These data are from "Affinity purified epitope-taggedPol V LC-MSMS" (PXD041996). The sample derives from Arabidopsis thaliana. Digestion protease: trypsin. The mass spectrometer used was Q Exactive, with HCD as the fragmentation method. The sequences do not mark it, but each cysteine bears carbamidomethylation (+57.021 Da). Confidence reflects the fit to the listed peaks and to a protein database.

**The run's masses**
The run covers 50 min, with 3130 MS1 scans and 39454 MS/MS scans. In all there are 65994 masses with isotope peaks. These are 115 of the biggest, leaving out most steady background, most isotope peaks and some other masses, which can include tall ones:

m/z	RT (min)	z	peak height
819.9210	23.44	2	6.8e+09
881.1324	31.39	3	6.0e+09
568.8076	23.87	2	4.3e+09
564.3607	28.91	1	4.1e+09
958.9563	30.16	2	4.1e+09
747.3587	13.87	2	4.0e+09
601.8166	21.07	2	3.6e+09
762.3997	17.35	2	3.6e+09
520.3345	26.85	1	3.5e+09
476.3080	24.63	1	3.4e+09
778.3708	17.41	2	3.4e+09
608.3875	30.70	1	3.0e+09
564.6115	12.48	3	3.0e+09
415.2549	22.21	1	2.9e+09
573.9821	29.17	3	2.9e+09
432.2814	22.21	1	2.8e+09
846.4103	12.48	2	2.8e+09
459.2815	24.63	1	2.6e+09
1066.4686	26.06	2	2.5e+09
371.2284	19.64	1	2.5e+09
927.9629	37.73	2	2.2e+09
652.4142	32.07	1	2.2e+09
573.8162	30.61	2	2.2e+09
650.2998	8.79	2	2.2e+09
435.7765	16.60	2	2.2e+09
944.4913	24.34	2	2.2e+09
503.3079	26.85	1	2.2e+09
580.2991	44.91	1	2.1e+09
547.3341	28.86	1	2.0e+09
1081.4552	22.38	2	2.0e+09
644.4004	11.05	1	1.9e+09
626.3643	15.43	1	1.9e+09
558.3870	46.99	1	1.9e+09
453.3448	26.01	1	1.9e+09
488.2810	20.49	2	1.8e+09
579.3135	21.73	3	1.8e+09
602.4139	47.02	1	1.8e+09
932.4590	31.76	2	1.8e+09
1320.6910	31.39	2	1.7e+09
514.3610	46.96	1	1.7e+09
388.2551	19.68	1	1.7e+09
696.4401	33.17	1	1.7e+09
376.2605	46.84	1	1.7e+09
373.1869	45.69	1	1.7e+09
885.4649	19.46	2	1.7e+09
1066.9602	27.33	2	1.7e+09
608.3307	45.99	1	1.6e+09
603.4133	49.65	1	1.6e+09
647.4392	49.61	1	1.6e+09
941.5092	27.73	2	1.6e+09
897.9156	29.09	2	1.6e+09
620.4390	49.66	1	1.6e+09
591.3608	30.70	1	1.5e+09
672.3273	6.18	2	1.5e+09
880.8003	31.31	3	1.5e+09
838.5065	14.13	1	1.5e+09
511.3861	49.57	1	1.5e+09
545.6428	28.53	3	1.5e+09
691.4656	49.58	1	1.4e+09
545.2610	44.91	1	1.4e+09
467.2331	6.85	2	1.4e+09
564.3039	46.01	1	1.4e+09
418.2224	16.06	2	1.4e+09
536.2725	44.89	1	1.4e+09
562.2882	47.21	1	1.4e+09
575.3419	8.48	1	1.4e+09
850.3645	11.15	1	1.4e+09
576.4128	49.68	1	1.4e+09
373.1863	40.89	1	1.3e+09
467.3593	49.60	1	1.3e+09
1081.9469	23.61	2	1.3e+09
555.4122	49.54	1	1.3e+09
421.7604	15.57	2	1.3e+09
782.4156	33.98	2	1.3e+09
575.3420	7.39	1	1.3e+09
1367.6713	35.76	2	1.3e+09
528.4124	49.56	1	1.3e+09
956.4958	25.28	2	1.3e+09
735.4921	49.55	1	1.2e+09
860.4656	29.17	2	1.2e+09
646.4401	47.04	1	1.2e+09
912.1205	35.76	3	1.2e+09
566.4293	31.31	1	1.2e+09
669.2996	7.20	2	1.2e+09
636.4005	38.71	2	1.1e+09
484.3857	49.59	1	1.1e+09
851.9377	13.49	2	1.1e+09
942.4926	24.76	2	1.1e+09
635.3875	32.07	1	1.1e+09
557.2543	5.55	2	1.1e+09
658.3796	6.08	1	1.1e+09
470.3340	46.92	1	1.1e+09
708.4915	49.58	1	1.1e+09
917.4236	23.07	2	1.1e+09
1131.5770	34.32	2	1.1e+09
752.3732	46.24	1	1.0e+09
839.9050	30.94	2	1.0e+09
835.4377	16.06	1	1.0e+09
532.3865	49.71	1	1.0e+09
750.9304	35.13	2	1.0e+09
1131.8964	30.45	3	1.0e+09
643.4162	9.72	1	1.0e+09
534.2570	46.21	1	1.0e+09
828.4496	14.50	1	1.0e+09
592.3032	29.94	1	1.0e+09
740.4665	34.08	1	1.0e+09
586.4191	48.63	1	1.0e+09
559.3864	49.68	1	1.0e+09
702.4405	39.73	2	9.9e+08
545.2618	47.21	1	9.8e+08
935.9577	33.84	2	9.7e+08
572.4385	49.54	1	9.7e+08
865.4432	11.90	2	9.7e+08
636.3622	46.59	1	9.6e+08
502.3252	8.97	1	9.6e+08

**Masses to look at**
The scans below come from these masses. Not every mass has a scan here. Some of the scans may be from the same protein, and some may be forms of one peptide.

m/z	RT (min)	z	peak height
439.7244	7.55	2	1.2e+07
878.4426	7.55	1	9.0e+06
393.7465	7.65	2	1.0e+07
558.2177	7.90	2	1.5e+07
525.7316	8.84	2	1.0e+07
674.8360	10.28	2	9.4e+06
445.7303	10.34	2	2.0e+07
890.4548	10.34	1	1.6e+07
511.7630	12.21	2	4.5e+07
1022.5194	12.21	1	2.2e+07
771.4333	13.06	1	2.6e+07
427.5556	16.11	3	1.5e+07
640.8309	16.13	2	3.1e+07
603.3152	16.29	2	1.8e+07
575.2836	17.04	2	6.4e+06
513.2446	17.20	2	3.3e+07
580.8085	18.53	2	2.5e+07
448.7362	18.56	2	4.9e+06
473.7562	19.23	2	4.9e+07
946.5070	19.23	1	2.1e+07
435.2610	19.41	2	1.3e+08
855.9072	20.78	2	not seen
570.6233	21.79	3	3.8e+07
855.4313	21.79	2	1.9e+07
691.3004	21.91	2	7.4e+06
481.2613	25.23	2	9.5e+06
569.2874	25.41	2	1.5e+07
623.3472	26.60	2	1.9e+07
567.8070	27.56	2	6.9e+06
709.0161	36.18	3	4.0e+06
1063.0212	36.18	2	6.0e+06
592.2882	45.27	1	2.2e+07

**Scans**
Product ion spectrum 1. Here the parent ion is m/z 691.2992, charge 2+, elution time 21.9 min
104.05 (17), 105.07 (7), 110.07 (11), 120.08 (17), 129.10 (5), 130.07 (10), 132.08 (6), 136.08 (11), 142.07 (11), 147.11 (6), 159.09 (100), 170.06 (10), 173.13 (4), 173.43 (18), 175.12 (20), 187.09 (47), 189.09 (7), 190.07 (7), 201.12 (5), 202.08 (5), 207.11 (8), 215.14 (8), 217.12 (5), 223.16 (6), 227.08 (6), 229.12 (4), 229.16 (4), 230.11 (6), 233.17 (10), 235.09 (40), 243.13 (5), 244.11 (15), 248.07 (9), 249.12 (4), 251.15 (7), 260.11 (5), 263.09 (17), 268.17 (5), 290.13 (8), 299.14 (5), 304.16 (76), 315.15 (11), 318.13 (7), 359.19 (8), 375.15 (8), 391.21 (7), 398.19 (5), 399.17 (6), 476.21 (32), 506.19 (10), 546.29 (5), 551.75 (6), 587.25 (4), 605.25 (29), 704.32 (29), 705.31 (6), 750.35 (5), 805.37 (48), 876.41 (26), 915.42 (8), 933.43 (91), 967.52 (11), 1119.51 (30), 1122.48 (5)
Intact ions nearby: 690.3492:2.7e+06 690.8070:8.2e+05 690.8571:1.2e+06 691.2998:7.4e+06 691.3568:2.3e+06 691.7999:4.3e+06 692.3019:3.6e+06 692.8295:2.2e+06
Identified fragments:
104.05	imm M
159.09	imm W
173.13	TV-28 internal
175.12	y1
201.12	TV internal
229.12	VE internal
230.11	GAT internal
235.09	a2
244.11	WG internal
263.09	b2
290.13	MW-28 internal
304.16	y2
315.15	WGA internal
318.13	MW internal
476.21	y4
506.19	b4
551.75	y10-17(2+)
587.25	y5-18
605.25	y5
704.32	y6
805.37	y7
876.41	y8
915.42	y9-18
933.43	y9
1119.51	y10
Possible identities:
1. MMWGATVEGDER, 99%
From: Cytochrome P450, family 706, subfamily A, polypeptide 1 (CYP706A1, F4JLY4)

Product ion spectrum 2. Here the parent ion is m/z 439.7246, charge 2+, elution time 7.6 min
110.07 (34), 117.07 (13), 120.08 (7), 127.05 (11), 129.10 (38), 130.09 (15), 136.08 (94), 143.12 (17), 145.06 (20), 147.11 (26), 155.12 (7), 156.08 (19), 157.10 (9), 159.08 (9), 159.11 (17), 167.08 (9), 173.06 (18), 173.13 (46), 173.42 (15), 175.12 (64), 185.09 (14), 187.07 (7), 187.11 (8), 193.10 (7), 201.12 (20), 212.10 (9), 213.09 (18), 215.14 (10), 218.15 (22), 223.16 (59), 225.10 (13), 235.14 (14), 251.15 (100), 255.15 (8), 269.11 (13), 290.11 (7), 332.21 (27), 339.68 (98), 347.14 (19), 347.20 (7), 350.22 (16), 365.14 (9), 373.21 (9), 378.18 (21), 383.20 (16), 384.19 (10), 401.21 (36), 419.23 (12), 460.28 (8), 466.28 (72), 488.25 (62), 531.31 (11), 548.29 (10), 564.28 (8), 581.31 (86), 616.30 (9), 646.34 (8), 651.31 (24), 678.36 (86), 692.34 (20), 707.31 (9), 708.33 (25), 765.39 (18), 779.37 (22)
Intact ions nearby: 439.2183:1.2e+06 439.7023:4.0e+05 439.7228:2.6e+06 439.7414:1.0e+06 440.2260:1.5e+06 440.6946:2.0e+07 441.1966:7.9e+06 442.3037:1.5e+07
Identified fragments:
129.10	y1-18
130.09	y1-17
147.11	y1
159.11	a2
187.11	b2
201.12	y2-17
218.15	y2
378.18	y3
548.29	y5
692.34	y7
779.37	y8
Possible identities:
1. VSGSGICAK, 90%
From: Large ribosomal subunit protein uL13z (RPL13AA, Q9SFU1) (or a close relative)

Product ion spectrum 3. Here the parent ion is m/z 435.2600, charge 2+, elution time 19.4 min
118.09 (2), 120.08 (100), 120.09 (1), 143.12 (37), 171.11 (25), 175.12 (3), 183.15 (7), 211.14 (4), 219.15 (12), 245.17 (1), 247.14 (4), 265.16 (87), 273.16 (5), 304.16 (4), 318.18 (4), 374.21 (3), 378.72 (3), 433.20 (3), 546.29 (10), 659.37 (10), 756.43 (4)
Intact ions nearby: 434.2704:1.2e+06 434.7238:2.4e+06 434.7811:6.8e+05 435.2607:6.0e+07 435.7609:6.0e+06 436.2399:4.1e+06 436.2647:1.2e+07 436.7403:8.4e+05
Identified fragments:
175.12	y1
183.15	a2
211.14	b2
304.16	y2
378.72	y6(2+)
433.20	y3
546.29	y4
659.37	y5
756.43	y6
Possible identities:
1. LPLIEER, 90%
From: Small ribosomal subunit protein mS47 (At4g31810, Q8RXN4)

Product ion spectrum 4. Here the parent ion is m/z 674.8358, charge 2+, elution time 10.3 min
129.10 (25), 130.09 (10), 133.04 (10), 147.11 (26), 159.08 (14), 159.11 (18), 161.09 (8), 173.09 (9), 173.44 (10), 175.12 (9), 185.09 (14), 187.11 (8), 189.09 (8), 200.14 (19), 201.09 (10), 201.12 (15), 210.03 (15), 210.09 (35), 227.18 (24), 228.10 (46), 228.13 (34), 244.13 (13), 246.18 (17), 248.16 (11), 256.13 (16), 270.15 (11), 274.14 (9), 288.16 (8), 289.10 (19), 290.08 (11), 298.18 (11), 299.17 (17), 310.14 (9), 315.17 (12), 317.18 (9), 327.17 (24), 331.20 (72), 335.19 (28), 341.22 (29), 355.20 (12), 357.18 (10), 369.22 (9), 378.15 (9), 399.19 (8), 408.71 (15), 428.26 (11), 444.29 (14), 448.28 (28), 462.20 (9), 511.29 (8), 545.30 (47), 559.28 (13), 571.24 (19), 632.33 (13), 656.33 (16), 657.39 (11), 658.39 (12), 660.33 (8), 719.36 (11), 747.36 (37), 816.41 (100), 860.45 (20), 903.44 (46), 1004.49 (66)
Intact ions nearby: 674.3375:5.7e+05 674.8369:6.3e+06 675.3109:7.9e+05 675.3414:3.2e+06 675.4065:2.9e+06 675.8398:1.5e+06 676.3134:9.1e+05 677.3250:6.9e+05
Identified fragments:
129.10	y1-18
130.09	y1-17
147.11	y1
159.08	b2
228.10	b3-18
246.18	y2
256.13	SSV-18 internal
270.15	SVT-18 internal
274.14	SSV internal
288.16	SVT internal
327.17	b4-18
399.19	PSDV internal
408.71	y8(2+)
545.30	y5
571.24	PSSPSD internal
632.33	y6
719.36	y7
816.41	y8
903.44	y9
1004.49	y10
Possible identities:
1. ASSVTSPSSPSDVK, 99%
From: Ornithine transcarbamylase, chloroplastic (OTC, O50039)

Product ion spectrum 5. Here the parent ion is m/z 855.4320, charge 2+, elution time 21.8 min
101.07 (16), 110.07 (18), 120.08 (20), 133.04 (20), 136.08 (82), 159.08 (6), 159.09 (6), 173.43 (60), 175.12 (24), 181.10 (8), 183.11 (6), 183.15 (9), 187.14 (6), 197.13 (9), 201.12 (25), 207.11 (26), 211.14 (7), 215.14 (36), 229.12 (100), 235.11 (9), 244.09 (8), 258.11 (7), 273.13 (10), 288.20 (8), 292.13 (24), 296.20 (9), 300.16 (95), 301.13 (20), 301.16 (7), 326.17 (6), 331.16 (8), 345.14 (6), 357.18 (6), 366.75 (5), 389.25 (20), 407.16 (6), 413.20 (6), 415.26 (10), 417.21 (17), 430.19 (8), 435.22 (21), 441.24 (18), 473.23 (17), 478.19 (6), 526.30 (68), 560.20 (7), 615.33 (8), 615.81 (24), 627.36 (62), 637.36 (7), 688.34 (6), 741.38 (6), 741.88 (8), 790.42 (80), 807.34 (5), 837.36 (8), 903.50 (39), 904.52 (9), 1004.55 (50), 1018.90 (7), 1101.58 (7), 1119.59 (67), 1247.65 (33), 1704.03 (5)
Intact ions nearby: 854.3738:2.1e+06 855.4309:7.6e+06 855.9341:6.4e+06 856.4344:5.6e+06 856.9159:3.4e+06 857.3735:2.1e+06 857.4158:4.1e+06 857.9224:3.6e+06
Identified fragments:
101.07	imm Q
110.07	imm H
136.08	imm Y
175.12	y1
187.14	TL-28 internal
197.13	TL-18 internal
201.12	a2
207.11	AY-28 internal
215.14	TL internal
229.12	b2
235.11	AY internal
244.09	QD internal
288.20	y2
292.13	YQ internal
300.16	b3
345.14	QDT internal
389.25	y3
407.16	YQD internal
478.19	DAYQ internal
526.30	y4
615.33	y10-18(2+)
615.81	y10-17(2+)
627.36	y5
741.38	y12(2+)
741.88	y12(2+) 13C
790.42	y6
807.34	b7
903.50	y7
1004.55	y8
1101.58	y9-18
1119.59	y9
1247.65	y10
Possible identities:
1. IDAYQDTLYTHTLR, 99%
From: Pectinesterase/pectinesterase inhibitor 18 (PME18, Q1JPL7)

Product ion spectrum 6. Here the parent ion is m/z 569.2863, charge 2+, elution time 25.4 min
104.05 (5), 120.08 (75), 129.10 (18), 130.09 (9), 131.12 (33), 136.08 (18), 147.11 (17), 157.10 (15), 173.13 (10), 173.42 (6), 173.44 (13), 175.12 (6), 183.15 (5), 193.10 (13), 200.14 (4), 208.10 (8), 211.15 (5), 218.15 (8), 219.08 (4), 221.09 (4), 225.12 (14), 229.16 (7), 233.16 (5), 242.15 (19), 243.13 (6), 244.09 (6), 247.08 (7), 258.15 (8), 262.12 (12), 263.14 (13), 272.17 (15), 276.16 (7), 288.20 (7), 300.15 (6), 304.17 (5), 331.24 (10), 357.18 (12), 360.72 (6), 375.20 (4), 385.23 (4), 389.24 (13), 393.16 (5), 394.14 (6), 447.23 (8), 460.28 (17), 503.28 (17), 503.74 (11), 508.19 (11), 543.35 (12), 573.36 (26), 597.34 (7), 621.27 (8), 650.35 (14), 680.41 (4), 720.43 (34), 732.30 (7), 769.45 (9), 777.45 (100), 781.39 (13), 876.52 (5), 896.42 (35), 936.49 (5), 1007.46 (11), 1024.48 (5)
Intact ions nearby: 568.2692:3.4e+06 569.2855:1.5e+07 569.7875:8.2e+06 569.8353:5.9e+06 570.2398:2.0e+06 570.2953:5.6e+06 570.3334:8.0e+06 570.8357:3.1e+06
Identified fragments:
104.05	imm M
120.08	imm F
129.10	y1-18
130.09	y1-17
147.11	y1
225.12	b2-17
242.15	b2
258.15	y2-18
276.16	y2
357.18	b3
375.20	FNL internal
389.24	y3
393.16	MFN internal
394.14	DMF internal
503.28	y4
503.74	y8-18(2+)
508.19	DMFN internal
650.35	y5
732.30	b6-17
781.39	y6
896.42	y7
1007.46	y8-17
1024.48	y8
Possible identities:
1. LQDMFNLEK, 99%
From: Histidine-containing phosphotransfer protein 2 (AHP2, Q9ZNV8)

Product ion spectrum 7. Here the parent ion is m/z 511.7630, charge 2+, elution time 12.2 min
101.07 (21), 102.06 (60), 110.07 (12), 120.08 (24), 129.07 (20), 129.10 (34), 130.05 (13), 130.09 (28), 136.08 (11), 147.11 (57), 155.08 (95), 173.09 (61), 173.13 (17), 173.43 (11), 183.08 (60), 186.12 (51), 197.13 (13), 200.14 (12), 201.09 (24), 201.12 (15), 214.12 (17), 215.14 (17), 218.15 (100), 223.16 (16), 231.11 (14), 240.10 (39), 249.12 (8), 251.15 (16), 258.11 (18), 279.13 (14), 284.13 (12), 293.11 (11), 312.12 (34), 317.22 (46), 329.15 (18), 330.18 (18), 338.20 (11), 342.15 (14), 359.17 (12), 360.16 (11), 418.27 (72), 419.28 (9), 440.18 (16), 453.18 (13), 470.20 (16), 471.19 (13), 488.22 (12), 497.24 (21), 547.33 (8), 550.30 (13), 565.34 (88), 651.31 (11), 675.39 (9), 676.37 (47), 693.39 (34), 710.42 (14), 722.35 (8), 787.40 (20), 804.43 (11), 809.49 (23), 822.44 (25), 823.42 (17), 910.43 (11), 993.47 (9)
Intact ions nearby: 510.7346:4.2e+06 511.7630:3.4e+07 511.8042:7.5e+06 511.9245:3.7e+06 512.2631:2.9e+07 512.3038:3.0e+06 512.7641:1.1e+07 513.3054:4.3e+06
Identified fragments:
101.07	imm Q
102.06	a1
120.08	imm F
129.10	y1-18
130.09	y1-17
147.11	y1
173.09	a2
183.08	b2-18
200.14	y2-18
201.09	b2
201.12	y2-17
218.15	y2
231.11	FT-18 internal
240.10	EQ-18 internal
249.12	FT internal
258.11	EQ internal
312.12	b3-18
317.22	y3
329.15	AEQ internal
338.20	y6-18(2+)
418.27	y4
440.18	b4-18
547.33	y5-18
565.34	y5
675.39	y6-18
676.37	y6-17
693.39	y6
804.43	y7-18
822.44	y7
Possible identities:
1. EAEQFTVAK, 99%
From: Pectinesterase/pectinesterase inhibitor 18 (PME18, Q1JPL7)

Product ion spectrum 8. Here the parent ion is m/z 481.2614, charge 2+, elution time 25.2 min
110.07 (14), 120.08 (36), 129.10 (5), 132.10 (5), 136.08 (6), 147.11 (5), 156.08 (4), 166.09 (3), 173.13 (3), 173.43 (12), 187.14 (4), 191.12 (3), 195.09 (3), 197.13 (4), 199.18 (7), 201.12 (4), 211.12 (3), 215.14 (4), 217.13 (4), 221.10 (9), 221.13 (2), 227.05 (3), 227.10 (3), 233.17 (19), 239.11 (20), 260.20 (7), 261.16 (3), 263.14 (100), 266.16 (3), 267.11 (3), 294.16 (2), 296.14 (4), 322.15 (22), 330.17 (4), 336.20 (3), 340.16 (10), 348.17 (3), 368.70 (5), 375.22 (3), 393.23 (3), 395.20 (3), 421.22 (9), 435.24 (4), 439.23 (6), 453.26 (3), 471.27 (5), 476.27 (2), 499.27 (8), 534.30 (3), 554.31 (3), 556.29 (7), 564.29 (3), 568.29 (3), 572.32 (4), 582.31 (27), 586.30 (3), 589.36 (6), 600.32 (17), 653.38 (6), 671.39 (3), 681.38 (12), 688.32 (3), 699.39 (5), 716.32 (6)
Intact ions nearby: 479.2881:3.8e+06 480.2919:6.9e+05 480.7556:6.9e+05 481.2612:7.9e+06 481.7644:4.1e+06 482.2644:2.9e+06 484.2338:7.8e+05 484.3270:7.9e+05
Identified fragments:
110.07	imm H
120.08	imm F
166.09	y1
173.13	TV-28 internal
187.14	IT-28 internal
197.13	VP internal
201.12	TV internal
211.12	TH-28 internal
215.14	IT internal
221.10	TH-18 internal
233.17	a2
239.11	TH internal
261.16	b2
263.14	y2
435.24	HTVP internal
439.23	THTV internal
471.27	a4
499.27	b4
572.32	a5
582.31	b5-18
600.32	b5
671.39	a6
681.38	b6-18
699.39	b6
Possible identities:
1. FITHTVPF, 95%
From: Alcohol dehydrogenase class-P (ADH1, P06525)

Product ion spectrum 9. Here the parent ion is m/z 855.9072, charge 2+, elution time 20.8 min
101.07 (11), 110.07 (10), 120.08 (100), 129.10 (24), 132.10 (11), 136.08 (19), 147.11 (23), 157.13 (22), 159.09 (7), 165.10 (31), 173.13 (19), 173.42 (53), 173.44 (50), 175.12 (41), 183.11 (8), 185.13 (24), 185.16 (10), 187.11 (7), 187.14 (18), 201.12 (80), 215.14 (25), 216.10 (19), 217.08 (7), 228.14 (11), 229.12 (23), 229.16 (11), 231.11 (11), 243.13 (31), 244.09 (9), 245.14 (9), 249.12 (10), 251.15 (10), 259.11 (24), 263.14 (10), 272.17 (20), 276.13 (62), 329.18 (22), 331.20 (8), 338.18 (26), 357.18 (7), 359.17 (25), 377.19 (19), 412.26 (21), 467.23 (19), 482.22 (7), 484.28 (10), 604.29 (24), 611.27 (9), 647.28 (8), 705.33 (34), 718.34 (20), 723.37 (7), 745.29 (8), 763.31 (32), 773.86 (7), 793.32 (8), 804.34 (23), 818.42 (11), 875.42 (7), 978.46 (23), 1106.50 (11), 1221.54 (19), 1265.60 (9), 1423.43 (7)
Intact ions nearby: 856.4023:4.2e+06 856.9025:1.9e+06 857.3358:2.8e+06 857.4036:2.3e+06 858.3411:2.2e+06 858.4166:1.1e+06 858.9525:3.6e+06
Identified fragments:
101.07	imm Q
110.07	imm H
120.08	imm F
136.08	imm Y
175.12	y1
259.11	b2-17
276.13	b2
338.18	y2
359.17	b3-18
377.19	b3
467.23	y3
604.29	y4
611.27	y9(2+)
705.33	y5
718.34	y11(2+)
773.86	y12-17(2+)
818.42	y6
978.46	y7
1106.50	y8
1221.54	y9
Possible identities:
1. FQTLDQCLTHEYR, 90%
From: Small ribosomal subunit protein mS47 (At4g31810, Q8RXN4)

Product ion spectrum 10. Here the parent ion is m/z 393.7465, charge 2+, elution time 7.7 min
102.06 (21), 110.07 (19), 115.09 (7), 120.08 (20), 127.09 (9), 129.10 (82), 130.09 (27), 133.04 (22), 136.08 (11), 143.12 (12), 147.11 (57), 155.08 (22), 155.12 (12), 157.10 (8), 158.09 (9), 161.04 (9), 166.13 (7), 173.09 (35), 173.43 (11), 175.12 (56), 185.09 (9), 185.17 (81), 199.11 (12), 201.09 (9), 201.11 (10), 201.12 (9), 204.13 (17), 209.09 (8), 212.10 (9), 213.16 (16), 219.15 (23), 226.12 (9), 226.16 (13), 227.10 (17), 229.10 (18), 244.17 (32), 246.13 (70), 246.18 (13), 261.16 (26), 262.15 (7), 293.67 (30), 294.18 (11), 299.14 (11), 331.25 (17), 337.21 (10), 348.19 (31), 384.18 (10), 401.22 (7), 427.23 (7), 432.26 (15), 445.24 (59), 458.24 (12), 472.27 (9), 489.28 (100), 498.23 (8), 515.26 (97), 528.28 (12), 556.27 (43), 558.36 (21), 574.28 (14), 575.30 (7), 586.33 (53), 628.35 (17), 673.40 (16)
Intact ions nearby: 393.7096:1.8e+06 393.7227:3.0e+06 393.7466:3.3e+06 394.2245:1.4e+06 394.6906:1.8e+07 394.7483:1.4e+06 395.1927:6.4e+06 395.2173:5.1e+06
Identified fragments:
143.12	a2
158.09	y1-17
175.12	y1
337.21	y6(2+)
673.40	y6
Possible identities:
1. LGIQSLR, 15%
2. LGLQSLR, 15%
From: hypothetical protein (AT9943_LOCUS19843, A0A7G2FGH9), if the peptide is right

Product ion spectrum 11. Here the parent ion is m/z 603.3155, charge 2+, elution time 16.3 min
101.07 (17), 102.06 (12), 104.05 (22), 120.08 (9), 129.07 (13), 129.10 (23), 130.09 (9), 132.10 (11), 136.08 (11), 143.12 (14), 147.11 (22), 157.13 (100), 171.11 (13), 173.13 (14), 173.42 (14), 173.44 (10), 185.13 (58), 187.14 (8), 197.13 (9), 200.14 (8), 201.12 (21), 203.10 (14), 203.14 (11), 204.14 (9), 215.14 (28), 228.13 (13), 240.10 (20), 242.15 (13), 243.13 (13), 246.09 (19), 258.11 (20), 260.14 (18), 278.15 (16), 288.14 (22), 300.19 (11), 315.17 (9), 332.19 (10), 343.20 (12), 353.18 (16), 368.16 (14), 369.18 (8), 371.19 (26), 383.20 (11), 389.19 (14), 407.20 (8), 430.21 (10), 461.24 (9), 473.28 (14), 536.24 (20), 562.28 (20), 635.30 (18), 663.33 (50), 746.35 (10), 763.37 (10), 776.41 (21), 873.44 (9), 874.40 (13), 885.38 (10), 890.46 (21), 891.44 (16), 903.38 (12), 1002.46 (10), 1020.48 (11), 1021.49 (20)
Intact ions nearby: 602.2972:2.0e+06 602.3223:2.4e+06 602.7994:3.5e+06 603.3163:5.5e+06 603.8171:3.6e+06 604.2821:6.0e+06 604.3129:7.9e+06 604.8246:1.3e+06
Identified fragments:
101.07	imm Q
102.06	imm E
104.05	imm M
129.10	y1-18
130.09	y1-17
147.11	y1
157.13	a2
185.13	b2
204.14	y2
315.17	y3-17
332.19	y3
430.21	b4
461.24	y4
562.28	y5
663.33	y6
776.41	y7
873.44	y8-17
890.46	y8
1021.49	y9
Possible identities:
1. LAMNITTEQGK, 99%
From: Methylmalonate-semialdehyde dehydrogenase [acylating], mitochondrial (ALDH6B2, Q0WM29)

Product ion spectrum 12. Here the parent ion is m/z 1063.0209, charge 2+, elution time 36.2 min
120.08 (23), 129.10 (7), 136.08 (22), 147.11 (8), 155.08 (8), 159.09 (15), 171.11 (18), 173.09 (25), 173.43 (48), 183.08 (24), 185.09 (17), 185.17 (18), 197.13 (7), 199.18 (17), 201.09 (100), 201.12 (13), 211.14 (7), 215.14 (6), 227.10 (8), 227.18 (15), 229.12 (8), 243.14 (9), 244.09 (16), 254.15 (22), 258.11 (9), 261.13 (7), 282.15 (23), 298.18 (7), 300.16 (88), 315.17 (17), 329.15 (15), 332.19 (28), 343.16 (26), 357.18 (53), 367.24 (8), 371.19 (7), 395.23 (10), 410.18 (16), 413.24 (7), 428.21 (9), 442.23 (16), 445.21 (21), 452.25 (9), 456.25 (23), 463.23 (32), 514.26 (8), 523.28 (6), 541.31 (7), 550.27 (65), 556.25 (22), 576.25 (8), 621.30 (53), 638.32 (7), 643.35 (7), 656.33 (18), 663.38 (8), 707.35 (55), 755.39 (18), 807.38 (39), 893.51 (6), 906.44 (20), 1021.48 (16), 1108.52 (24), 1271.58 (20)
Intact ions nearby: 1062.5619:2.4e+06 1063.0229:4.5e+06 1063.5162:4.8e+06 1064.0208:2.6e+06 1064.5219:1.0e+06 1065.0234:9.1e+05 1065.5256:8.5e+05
Identified fragments:
129.10	y1-18
136.08	imm Y
147.11	y1
159.09	imm W
171.11	AV internal
173.09	a2
183.08	b2-18
201.09	b2
244.09	GAD internal
282.15	b3-18
300.16	b3
315.17	y3-17
332.19	y3
343.16	GADV internal
357.18	IGAD internal
395.23	b4-18
413.24	b4
452.25	b5-18
463.23	y4
541.31	b6
550.27	y5
621.30	y6
638.32	b7-18
656.33	b7
755.39	b8
807.38	y7
906.44	y8
1021.48	y9
1108.52	y10
1271.58	y11
Possible identities:
1. EAVIGADVVYSDVWASMGQK, 99%
From: Ornithine transcarbamylase, chloroplastic (OTC, O50039)

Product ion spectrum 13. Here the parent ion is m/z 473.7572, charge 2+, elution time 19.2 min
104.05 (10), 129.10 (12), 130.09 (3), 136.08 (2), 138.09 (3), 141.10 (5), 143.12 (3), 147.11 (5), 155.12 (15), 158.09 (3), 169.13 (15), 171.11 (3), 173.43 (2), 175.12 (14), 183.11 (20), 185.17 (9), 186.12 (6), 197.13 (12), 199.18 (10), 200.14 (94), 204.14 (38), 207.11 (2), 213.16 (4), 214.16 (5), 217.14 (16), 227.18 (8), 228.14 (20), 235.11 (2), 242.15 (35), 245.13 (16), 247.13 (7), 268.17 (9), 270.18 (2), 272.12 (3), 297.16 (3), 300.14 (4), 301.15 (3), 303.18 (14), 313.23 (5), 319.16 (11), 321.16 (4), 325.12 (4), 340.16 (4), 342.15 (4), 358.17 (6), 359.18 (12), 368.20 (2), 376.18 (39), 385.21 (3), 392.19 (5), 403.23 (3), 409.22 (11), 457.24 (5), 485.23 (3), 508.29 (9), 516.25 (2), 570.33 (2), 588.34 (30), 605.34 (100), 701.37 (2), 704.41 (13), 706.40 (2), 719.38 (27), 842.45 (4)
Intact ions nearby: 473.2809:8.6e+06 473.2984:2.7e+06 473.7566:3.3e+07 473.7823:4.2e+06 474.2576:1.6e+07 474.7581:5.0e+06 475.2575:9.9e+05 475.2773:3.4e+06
Identified fragments:
104.05	imm M
129.10	y1-18
130.09	y1-17
147.11	y1
185.17	LV-28 internal
186.12	y2-18
200.14	a2
204.14	y2
213.16	LV internal
217.14	LM-28 internal
228.14	b2
245.13	LM internal
270.18	LVG internal
272.12	VGD internal
301.15	y3-18
319.16	y3
342.15	b3-17
358.17	y4-18
359.18	b3
376.18	y4
385.21	LVGD internal
457.24	y5-18
570.33	y6-18
588.34	y6
701.37	y7-18
719.38	y7
Possible identities:
1. NLMLVGDGK, 99%
From: Pectinesterase/pectinesterase inhibitor 18 (PME18, Q1JPL7)

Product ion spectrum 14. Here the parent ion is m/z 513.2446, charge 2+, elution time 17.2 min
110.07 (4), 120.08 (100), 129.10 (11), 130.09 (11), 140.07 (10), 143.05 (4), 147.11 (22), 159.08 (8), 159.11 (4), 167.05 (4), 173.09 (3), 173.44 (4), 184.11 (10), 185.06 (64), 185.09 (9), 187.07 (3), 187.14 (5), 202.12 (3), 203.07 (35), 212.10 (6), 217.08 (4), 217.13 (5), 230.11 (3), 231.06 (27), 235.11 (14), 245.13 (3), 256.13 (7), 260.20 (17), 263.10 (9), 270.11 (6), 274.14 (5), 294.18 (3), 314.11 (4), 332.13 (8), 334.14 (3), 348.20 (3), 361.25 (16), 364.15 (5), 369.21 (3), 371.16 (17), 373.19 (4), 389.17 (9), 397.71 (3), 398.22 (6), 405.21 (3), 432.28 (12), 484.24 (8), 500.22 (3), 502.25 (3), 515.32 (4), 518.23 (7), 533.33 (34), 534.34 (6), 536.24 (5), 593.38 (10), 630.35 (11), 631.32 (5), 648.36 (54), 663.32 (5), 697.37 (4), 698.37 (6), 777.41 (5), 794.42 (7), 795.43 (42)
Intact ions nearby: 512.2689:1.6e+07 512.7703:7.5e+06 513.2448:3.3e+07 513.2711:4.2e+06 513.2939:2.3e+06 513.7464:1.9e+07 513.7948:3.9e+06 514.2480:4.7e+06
Identified fragments:
120.08	imm F
129.10	y1-18
130.09	y1-17
147.11	y1
173.09	TA internal
203.07	a2
217.08	DT internal
231.06	b2
235.11	DF-28 internal
256.13	TAT-18 internal
260.20	y2
263.10	DF internal
274.14	TAT internal
361.25	y3
364.15	FDT internal
389.17	DTAT internal
398.22	y7(2+)
432.28	y4
515.32	y5-18
533.33	y5
630.35	y6-18
648.36	y6
777.41	y7-18
795.43	y7
Possible identities:
1. DDFDTATIK, 99%
From: Ornithine transcarbamylase, chloroplastic (OTC, O50039)

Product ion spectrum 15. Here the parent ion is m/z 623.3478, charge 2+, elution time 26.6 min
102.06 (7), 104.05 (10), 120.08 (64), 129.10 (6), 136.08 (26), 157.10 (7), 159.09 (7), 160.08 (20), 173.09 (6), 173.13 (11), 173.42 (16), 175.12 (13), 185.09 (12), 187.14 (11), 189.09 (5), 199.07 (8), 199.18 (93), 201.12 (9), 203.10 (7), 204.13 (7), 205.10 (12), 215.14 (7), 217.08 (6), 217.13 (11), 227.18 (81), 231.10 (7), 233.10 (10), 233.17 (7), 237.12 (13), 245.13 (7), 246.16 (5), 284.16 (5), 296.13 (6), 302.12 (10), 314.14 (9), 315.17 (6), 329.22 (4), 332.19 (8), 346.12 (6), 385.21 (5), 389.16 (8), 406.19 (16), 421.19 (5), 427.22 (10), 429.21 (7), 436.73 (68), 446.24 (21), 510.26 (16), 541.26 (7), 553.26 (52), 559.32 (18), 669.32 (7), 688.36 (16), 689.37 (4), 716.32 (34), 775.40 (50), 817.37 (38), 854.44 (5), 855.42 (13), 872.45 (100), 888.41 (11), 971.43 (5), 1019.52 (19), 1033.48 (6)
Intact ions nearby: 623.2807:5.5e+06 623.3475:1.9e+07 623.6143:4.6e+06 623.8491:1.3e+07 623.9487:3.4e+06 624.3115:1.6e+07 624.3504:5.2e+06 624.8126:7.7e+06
Identified fragments:
102.06	imm E
120.08	imm F
129.10	y1-18
157.10	PS-28 internal
185.09	PS internal
189.09	SE-28 internal
199.07	SE-18 internal
199.18	a2
204.13	y2
217.08	SE internal
217.13	FP-28 internal
227.18	b2
245.13	FP internal
296.13	PSE-18 internal
314.14	PSE internal
315.17	y3-17
332.19	y3
427.22	PSEL internal
429.21	y4-17
436.73	y8(2+)
446.24	y4
510.26	y9(2+)
541.26	PSELN internal
559.32	y5
669.32	PSELNQ internal
688.36	y6
775.40	y7
854.44	y8-18
855.42	y8-17
872.45	y8
1019.52	y9
Possible identities:
1. LLFPSELNQGK, 99%
From: Nucleolar protein (At1g63810, Q0WVM5)

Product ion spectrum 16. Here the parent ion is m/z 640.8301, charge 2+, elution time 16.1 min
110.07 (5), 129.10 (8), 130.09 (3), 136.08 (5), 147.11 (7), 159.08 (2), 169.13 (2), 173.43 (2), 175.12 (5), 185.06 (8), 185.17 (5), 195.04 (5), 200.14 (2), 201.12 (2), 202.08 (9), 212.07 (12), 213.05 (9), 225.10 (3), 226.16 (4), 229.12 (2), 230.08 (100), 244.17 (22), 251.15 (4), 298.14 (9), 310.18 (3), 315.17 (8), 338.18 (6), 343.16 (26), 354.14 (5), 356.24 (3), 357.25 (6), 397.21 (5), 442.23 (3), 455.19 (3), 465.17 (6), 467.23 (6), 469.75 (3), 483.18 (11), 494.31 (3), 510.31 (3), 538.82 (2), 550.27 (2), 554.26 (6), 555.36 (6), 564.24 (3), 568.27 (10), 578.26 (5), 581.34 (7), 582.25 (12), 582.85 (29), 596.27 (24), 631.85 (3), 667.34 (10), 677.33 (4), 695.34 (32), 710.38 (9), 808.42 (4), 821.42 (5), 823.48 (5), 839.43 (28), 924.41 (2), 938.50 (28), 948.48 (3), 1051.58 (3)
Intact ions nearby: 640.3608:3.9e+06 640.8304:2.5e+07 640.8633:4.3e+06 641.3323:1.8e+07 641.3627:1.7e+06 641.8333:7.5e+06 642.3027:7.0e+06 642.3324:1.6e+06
Identified fragments:
110.07	imm H
129.10	y1-18
130.09	y1-17
147.11	y1
201.12	VE-28 internal
202.08	a2
212.07	b2-18
213.05	b2-17
225.10	SH internal
226.16	y2-18
229.12	VE internal
230.08	b2
244.17	y2
251.15	HL internal
315.17	a3
338.18	SHL internal
343.16	b3
354.14	ESH internal
357.25	y3
442.23	b4
467.23	ESHL internal
469.75	y8(2+)
483.18	EESH internal
494.31	y4
581.34	y5
710.38	y6
821.42	y7-18
839.43	y7
924.41	b8
938.50	y8
1051.58	y9
Possible identities:
1. DNIVEESHLPK, 99%
From: Cytochrome P450, family 706, subfamily A, polypeptide 1 (CYP706A1, F4JLY4)

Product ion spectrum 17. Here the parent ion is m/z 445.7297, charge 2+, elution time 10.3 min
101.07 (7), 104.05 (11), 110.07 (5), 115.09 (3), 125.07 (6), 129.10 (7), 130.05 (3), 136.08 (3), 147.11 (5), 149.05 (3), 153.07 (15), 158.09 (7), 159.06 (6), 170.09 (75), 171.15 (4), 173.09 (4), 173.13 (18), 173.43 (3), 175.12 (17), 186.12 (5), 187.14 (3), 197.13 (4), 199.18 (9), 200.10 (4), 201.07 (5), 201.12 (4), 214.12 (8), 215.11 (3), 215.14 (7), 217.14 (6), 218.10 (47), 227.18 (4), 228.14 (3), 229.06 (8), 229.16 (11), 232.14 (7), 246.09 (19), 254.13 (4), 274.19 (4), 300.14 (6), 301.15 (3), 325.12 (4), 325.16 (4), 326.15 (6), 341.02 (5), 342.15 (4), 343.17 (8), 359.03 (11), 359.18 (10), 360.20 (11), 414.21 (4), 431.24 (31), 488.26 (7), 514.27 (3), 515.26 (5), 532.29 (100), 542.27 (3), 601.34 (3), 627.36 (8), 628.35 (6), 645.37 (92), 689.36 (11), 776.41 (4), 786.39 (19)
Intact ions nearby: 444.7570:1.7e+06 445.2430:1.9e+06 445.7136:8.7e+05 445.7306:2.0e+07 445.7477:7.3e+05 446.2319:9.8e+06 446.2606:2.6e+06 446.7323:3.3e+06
Identified fragments:
101.07	imm Q
104.05	imm M
158.09	y1-17
173.09	TA internal
175.12	y1
187.14	LT-28 internal
197.13	LT-18 internal
200.10	AQ internal
215.11	y2-17
215.14	LT internal
218.10	a2
229.06	b2-17
232.14	y2
246.09	b2
301.15	TAQ internal
342.15	b3-17
343.17	y3-17
359.18	b3
360.20	y3
414.21	y4-17
431.24	y4
514.27	y5-18
515.26	y5-17
532.29	y5
627.36	y6-18
645.37	y6
776.41	y7
Possible identities:
1. NMLTAQGR, 85%
2. NMITAQGR, 10%
From: Pectinesterase/pectinesterase inhibitor 18 (PME18, Q1JPL7) (or a close relative)

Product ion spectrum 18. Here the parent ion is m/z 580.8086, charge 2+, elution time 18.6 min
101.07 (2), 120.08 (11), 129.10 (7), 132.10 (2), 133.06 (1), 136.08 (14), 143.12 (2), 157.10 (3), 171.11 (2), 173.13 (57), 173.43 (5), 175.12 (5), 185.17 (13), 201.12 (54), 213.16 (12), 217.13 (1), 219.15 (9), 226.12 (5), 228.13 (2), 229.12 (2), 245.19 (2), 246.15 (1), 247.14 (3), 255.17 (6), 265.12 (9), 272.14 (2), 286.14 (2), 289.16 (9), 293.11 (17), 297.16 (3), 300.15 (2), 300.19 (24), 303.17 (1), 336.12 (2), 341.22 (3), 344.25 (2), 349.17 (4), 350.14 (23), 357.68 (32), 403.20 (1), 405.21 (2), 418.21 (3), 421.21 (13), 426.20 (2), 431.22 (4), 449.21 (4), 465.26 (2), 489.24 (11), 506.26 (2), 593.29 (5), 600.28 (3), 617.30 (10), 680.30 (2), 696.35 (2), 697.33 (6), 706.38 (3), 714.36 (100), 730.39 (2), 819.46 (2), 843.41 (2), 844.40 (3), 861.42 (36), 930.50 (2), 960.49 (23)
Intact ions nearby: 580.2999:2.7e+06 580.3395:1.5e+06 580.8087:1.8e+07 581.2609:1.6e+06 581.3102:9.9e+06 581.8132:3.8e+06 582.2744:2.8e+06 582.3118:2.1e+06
Identified fragments:
101.07	imm Q
120.08	imm F
173.13	a2
175.12	y1
185.17	IV-28 internal
201.12	b2
213.16	IV internal
219.15	VF-28 internal
226.12	PQ internal
247.14	VF internal
272.14	y2-17
289.16	y2
297.16	PQA internal
300.15	y5-18(2+)
300.19	b3
349.17	y6-17(2+)
357.68	y6(2+)
418.21	y3
426.20	PQAE internal
431.22	y7(2+)
489.24	y4
600.28	y5-17
617.30	y5
696.35	y6-18
697.33	y6-17
714.36	y6
843.41	y7-18
844.40	y7-17
861.42	y7
960.49	y8
Possible identities:
1. SIVFPQAENR, 99%
From: Ornithine transcarbamylase, chloroplastic (OTC, O50039)

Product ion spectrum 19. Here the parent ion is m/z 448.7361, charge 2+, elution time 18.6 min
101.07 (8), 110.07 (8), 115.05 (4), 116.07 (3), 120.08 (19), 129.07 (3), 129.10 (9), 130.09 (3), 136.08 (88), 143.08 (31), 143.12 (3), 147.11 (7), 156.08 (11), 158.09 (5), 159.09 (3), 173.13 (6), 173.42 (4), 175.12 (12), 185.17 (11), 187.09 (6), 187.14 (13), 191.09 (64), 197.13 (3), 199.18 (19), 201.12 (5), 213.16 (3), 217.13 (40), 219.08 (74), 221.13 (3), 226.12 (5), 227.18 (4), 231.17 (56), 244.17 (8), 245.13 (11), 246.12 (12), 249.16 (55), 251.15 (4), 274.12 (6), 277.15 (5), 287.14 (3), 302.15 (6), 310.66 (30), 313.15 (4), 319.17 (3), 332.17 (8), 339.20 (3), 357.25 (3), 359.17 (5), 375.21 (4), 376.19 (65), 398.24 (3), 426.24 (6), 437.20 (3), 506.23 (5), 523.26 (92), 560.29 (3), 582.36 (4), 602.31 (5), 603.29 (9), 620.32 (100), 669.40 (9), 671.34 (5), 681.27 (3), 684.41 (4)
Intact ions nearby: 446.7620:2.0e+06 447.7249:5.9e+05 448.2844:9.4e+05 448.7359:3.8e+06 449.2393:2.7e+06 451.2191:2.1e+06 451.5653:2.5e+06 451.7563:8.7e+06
Identified fragments:
120.08	imm F
136.08	imm Y
158.09	y1-17
175.12	y1
217.13	PF-28 internal
245.13	PF internal
249.16	a2
277.15	b2
302.15	y3-17
310.66	y6(2+)
319.17	y3
359.17	y4-17
376.19	y4
506.23	y5-17
523.26	y5
560.29	b5-18
602.31	y6-18
603.29	y6-17
620.32	y6
Possible identities:
1. YLPFGSGR, 95%
From: Cytochrome P450, family 706, subfamily A, polypeptide 1 (CYP706A1, F4JLY4) (or a close relative)

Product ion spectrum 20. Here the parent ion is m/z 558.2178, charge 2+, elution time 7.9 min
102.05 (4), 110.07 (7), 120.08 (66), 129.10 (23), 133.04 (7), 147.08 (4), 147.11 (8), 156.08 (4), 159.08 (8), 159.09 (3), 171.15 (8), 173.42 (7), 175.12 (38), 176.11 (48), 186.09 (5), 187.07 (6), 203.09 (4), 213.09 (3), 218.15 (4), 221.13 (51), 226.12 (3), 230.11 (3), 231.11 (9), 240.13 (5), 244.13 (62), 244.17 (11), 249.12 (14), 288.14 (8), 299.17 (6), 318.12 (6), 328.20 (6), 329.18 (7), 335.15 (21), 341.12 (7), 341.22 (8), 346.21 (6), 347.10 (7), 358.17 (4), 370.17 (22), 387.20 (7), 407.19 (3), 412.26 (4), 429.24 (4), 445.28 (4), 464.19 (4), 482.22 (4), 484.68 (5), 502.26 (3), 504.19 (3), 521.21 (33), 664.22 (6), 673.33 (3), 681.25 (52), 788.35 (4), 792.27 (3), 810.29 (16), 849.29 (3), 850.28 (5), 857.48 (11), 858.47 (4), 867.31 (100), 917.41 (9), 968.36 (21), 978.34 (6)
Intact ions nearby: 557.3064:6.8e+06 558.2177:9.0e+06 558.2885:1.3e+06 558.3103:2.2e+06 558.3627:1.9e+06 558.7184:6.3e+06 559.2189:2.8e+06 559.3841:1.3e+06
Identified fragments:
102.05	imm E
120.08	imm F
133.04	imm C(cam)
159.08	TG internal
175.12	y1
187.07	GE internal
221.13	a2
231.11	b2-18
249.12	b2
288.14	b3-18
318.12	y2-17
335.15	y2
341.12	y5(2+)
347.10	GEC internal
464.19	y3
484.68	y8(2+)
504.19	y4-17
521.21	y4
664.22	y5-17
681.25	y5
810.29	y6
849.29	y7-18
850.28	y7-17
867.31	y7
968.36	y8
Possible identities:
1. FTGECGECR, 99%
From: Alcohol dehydrogenase class-P (ADH1, P06525)

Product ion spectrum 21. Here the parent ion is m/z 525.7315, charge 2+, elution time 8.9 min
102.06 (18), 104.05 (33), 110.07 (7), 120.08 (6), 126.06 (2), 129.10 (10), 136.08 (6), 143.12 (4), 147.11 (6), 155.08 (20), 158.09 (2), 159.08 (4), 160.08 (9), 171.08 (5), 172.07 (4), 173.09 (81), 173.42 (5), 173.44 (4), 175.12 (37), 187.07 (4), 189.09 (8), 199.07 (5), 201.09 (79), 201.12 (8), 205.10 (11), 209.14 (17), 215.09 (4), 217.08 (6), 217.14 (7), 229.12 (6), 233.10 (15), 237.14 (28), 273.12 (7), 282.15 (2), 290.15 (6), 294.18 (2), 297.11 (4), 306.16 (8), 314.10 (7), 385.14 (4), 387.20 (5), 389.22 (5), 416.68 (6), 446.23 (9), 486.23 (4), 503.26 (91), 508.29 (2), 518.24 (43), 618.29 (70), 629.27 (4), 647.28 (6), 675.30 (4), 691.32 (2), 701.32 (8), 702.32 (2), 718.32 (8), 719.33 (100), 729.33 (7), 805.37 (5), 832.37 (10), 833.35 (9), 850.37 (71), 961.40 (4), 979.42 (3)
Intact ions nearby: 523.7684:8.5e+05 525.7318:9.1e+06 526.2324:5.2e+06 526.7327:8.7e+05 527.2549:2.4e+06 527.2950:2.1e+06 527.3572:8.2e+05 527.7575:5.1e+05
Identified fragments:
102.06	imm E
104.05	imm M
158.09	y1-17
173.09	a2
175.12	y1
189.09	TD-28 internal
199.07	TD-18 internal
201.09	b2
205.10	MT-28 internal
215.09	MT-18 internal
217.08	TD internal
233.10	MT internal
273.12	y2-17
290.15	y2
389.22	y3
416.68	y8-18(2+)
446.23	y4
486.23	y5-17
503.26	y5
618.29	y6
701.32	y7-18
719.33	y7
832.37	y8-18
833.35	y8-17
850.37	y8
979.42	y9
Possible identities:
1. AEMTDGGVDR, 99%
From: Alcohol dehydrogenase class-P (ADH1, P06525)

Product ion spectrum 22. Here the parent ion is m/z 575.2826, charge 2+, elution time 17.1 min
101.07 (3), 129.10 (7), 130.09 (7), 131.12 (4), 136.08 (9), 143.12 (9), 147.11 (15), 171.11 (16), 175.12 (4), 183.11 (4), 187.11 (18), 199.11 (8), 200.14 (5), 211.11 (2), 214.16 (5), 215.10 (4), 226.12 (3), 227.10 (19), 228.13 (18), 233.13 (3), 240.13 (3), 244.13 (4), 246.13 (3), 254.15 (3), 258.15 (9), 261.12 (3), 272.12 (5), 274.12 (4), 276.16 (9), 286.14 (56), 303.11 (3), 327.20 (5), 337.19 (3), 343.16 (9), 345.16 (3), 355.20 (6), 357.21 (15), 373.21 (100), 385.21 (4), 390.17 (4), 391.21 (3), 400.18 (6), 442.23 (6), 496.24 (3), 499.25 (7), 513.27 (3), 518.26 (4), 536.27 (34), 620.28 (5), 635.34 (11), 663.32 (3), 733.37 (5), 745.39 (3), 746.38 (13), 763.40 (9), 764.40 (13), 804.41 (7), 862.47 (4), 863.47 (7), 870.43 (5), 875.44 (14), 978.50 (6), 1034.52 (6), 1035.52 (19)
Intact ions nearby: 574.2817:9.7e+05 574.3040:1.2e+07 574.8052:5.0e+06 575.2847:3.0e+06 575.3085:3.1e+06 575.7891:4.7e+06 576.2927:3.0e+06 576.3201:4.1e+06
Identified fragments:
175.12	y1
246.13	a2
274.12	b2
345.16	b3
620.28	y5
733.37	y6
804.41	y7
875.44	y8
Possible identities:
1. ICAAINMAER picked at isotope +1, 70%
From: Cytochrome P450, family 706, subfamily A, polypeptide 1 (CYP706A1, F4JLY4), if the peptide is right

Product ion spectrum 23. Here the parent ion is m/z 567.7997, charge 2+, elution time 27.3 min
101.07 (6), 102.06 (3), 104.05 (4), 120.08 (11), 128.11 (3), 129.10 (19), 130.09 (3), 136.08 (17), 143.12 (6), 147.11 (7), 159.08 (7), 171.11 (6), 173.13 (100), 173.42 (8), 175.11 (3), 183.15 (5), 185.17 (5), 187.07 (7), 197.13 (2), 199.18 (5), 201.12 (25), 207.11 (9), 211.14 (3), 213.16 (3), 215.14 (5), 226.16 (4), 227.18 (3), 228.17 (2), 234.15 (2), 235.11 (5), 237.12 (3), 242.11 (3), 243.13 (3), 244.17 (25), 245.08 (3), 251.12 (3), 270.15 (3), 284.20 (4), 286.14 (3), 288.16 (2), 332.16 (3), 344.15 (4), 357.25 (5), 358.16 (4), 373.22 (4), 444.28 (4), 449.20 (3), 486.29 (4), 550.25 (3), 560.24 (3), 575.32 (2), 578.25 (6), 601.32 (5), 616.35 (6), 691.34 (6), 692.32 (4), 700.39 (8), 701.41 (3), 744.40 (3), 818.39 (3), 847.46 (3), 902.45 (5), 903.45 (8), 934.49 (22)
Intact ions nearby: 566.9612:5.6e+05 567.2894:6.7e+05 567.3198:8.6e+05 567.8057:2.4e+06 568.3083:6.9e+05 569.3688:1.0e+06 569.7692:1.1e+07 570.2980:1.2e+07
Identified fragments:
104.05	imm M
173.13	a2
175.11	y2
201.12	b2
444.28	y5
575.32	y6
903.45	b8
934.49	y9
Possible identities:
1. SLLMDMVLGGV, 60%
2. TPTDM[Oxidation]KSIPK picked at isotope +1, 5%
From: Cytochrome P450, family 706, subfamily A, polypeptide 1 (CYP706A1, F4JLY4), if the peptide is right

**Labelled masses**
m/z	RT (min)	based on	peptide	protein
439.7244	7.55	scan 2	VSGSGICAK	RPL13AA (or a close relative)
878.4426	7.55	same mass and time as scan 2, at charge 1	VSGSGICAK	RPL13AA (or a close relative)
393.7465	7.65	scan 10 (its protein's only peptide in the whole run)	LGIQSLR (only a guess)	hypothetical protein (A0A7G2FGH9), if the peptide is right (rests on one peptide)
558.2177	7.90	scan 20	FTGECGECR	ADH1
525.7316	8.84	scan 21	AEMTDGGVDR	ADH1
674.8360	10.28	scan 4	ASSVTSPSSPSDVK	OTC
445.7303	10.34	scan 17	NMLTAQGR	PME18 (or a close relative)
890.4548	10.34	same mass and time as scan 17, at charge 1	NMLTAQGR	PME18 (or a close relative)
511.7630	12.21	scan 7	EAEQFTVAK	PME18
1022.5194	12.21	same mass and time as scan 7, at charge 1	EAEQFTVAK	PME18
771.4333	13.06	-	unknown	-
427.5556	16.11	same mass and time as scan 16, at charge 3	DNIVEESHLPK	CYP706A1
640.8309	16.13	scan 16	DNIVEESHLPK	CYP706A1
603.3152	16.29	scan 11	LAMNITTEQGK	ALDH6B2
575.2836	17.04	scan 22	ICAAINMAER picked at isotope +1 (uncertain)	CYP706A1, if the peptide is right
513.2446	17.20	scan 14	DDFDTATIK	OTC
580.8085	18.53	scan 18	SIVFPQAENR	OTC
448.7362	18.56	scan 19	YLPFGSGR	CYP706A1 (or a close relative)
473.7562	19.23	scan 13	NLMLVGDGK	PME18
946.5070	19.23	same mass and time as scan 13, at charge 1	NLMLVGDGK	PME18
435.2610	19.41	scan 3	LPLIEER	At4g31810
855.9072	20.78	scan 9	FQTLDQCLTHEYR	At4g31810
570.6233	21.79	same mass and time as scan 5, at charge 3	IDAYQDTLYTHTLR	PME18
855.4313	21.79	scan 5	IDAYQDTLYTHTLR	PME18
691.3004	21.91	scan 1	MMWGATVEGDER	CYP706A1
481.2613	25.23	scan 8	FITHTVPF	ADH1
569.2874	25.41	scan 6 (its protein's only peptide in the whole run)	LQDMFNLEK	AHP2 (rests on one peptide)
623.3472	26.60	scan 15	LLFPSELNQGK	Nucleolar protein (Q0WVM5)
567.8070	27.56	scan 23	SLLMDMVLGGV (uncertain)	CYP706A1, if the peptide is right
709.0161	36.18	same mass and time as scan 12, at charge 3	EAVIGADVVYSDVWASMGQK	OTC
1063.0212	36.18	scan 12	EAVIGADVVYSDVWASMGQK	OTC
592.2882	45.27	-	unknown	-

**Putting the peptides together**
- Scans 1, 16 and 19: 3 peptides of Cytochrome P450, family 706, subfamily A, polypeptide 1 (CYP706A1, F4JLY4). These scans cover residues 239-250, 392-402 and 484-491 of its 557 residues. 1 of the peptides could also come from a close relative. Scans 22 and 23 may belong here too.
- Scans 3 and 9: 2 peptides of Small ribosomal subunit protein mS47 (At4g31810, Q8RXN4). These scans cover residues 227-233 and 325-337 of its 409 residues.
- Scans 4, 12, 14 and 18: 4 peptides of Ornithine transcarbamylase, chloroplastic (OTC, O50039). These scans cover residues 54-67, 79-87, 282-301 and 352-361 of its 375 residues.
- Scans 5, 7, 13 and 17: 4 peptides of Pectinesterase/pectinesterase inhibitor 18 (PME18, Q1JPL7). These scans cover residues 296-304, 369-382, 421-428 and 530-538 of its 557 residues. 1 of the peptides could also come from a close relative.
- Scans 8, 20 and 21: 3 peptides of Alcohol dehydrogenase class-P (ADH1, P06525). These scans cover residues 95-103, 258-267 and 348-355 of its 379 residues.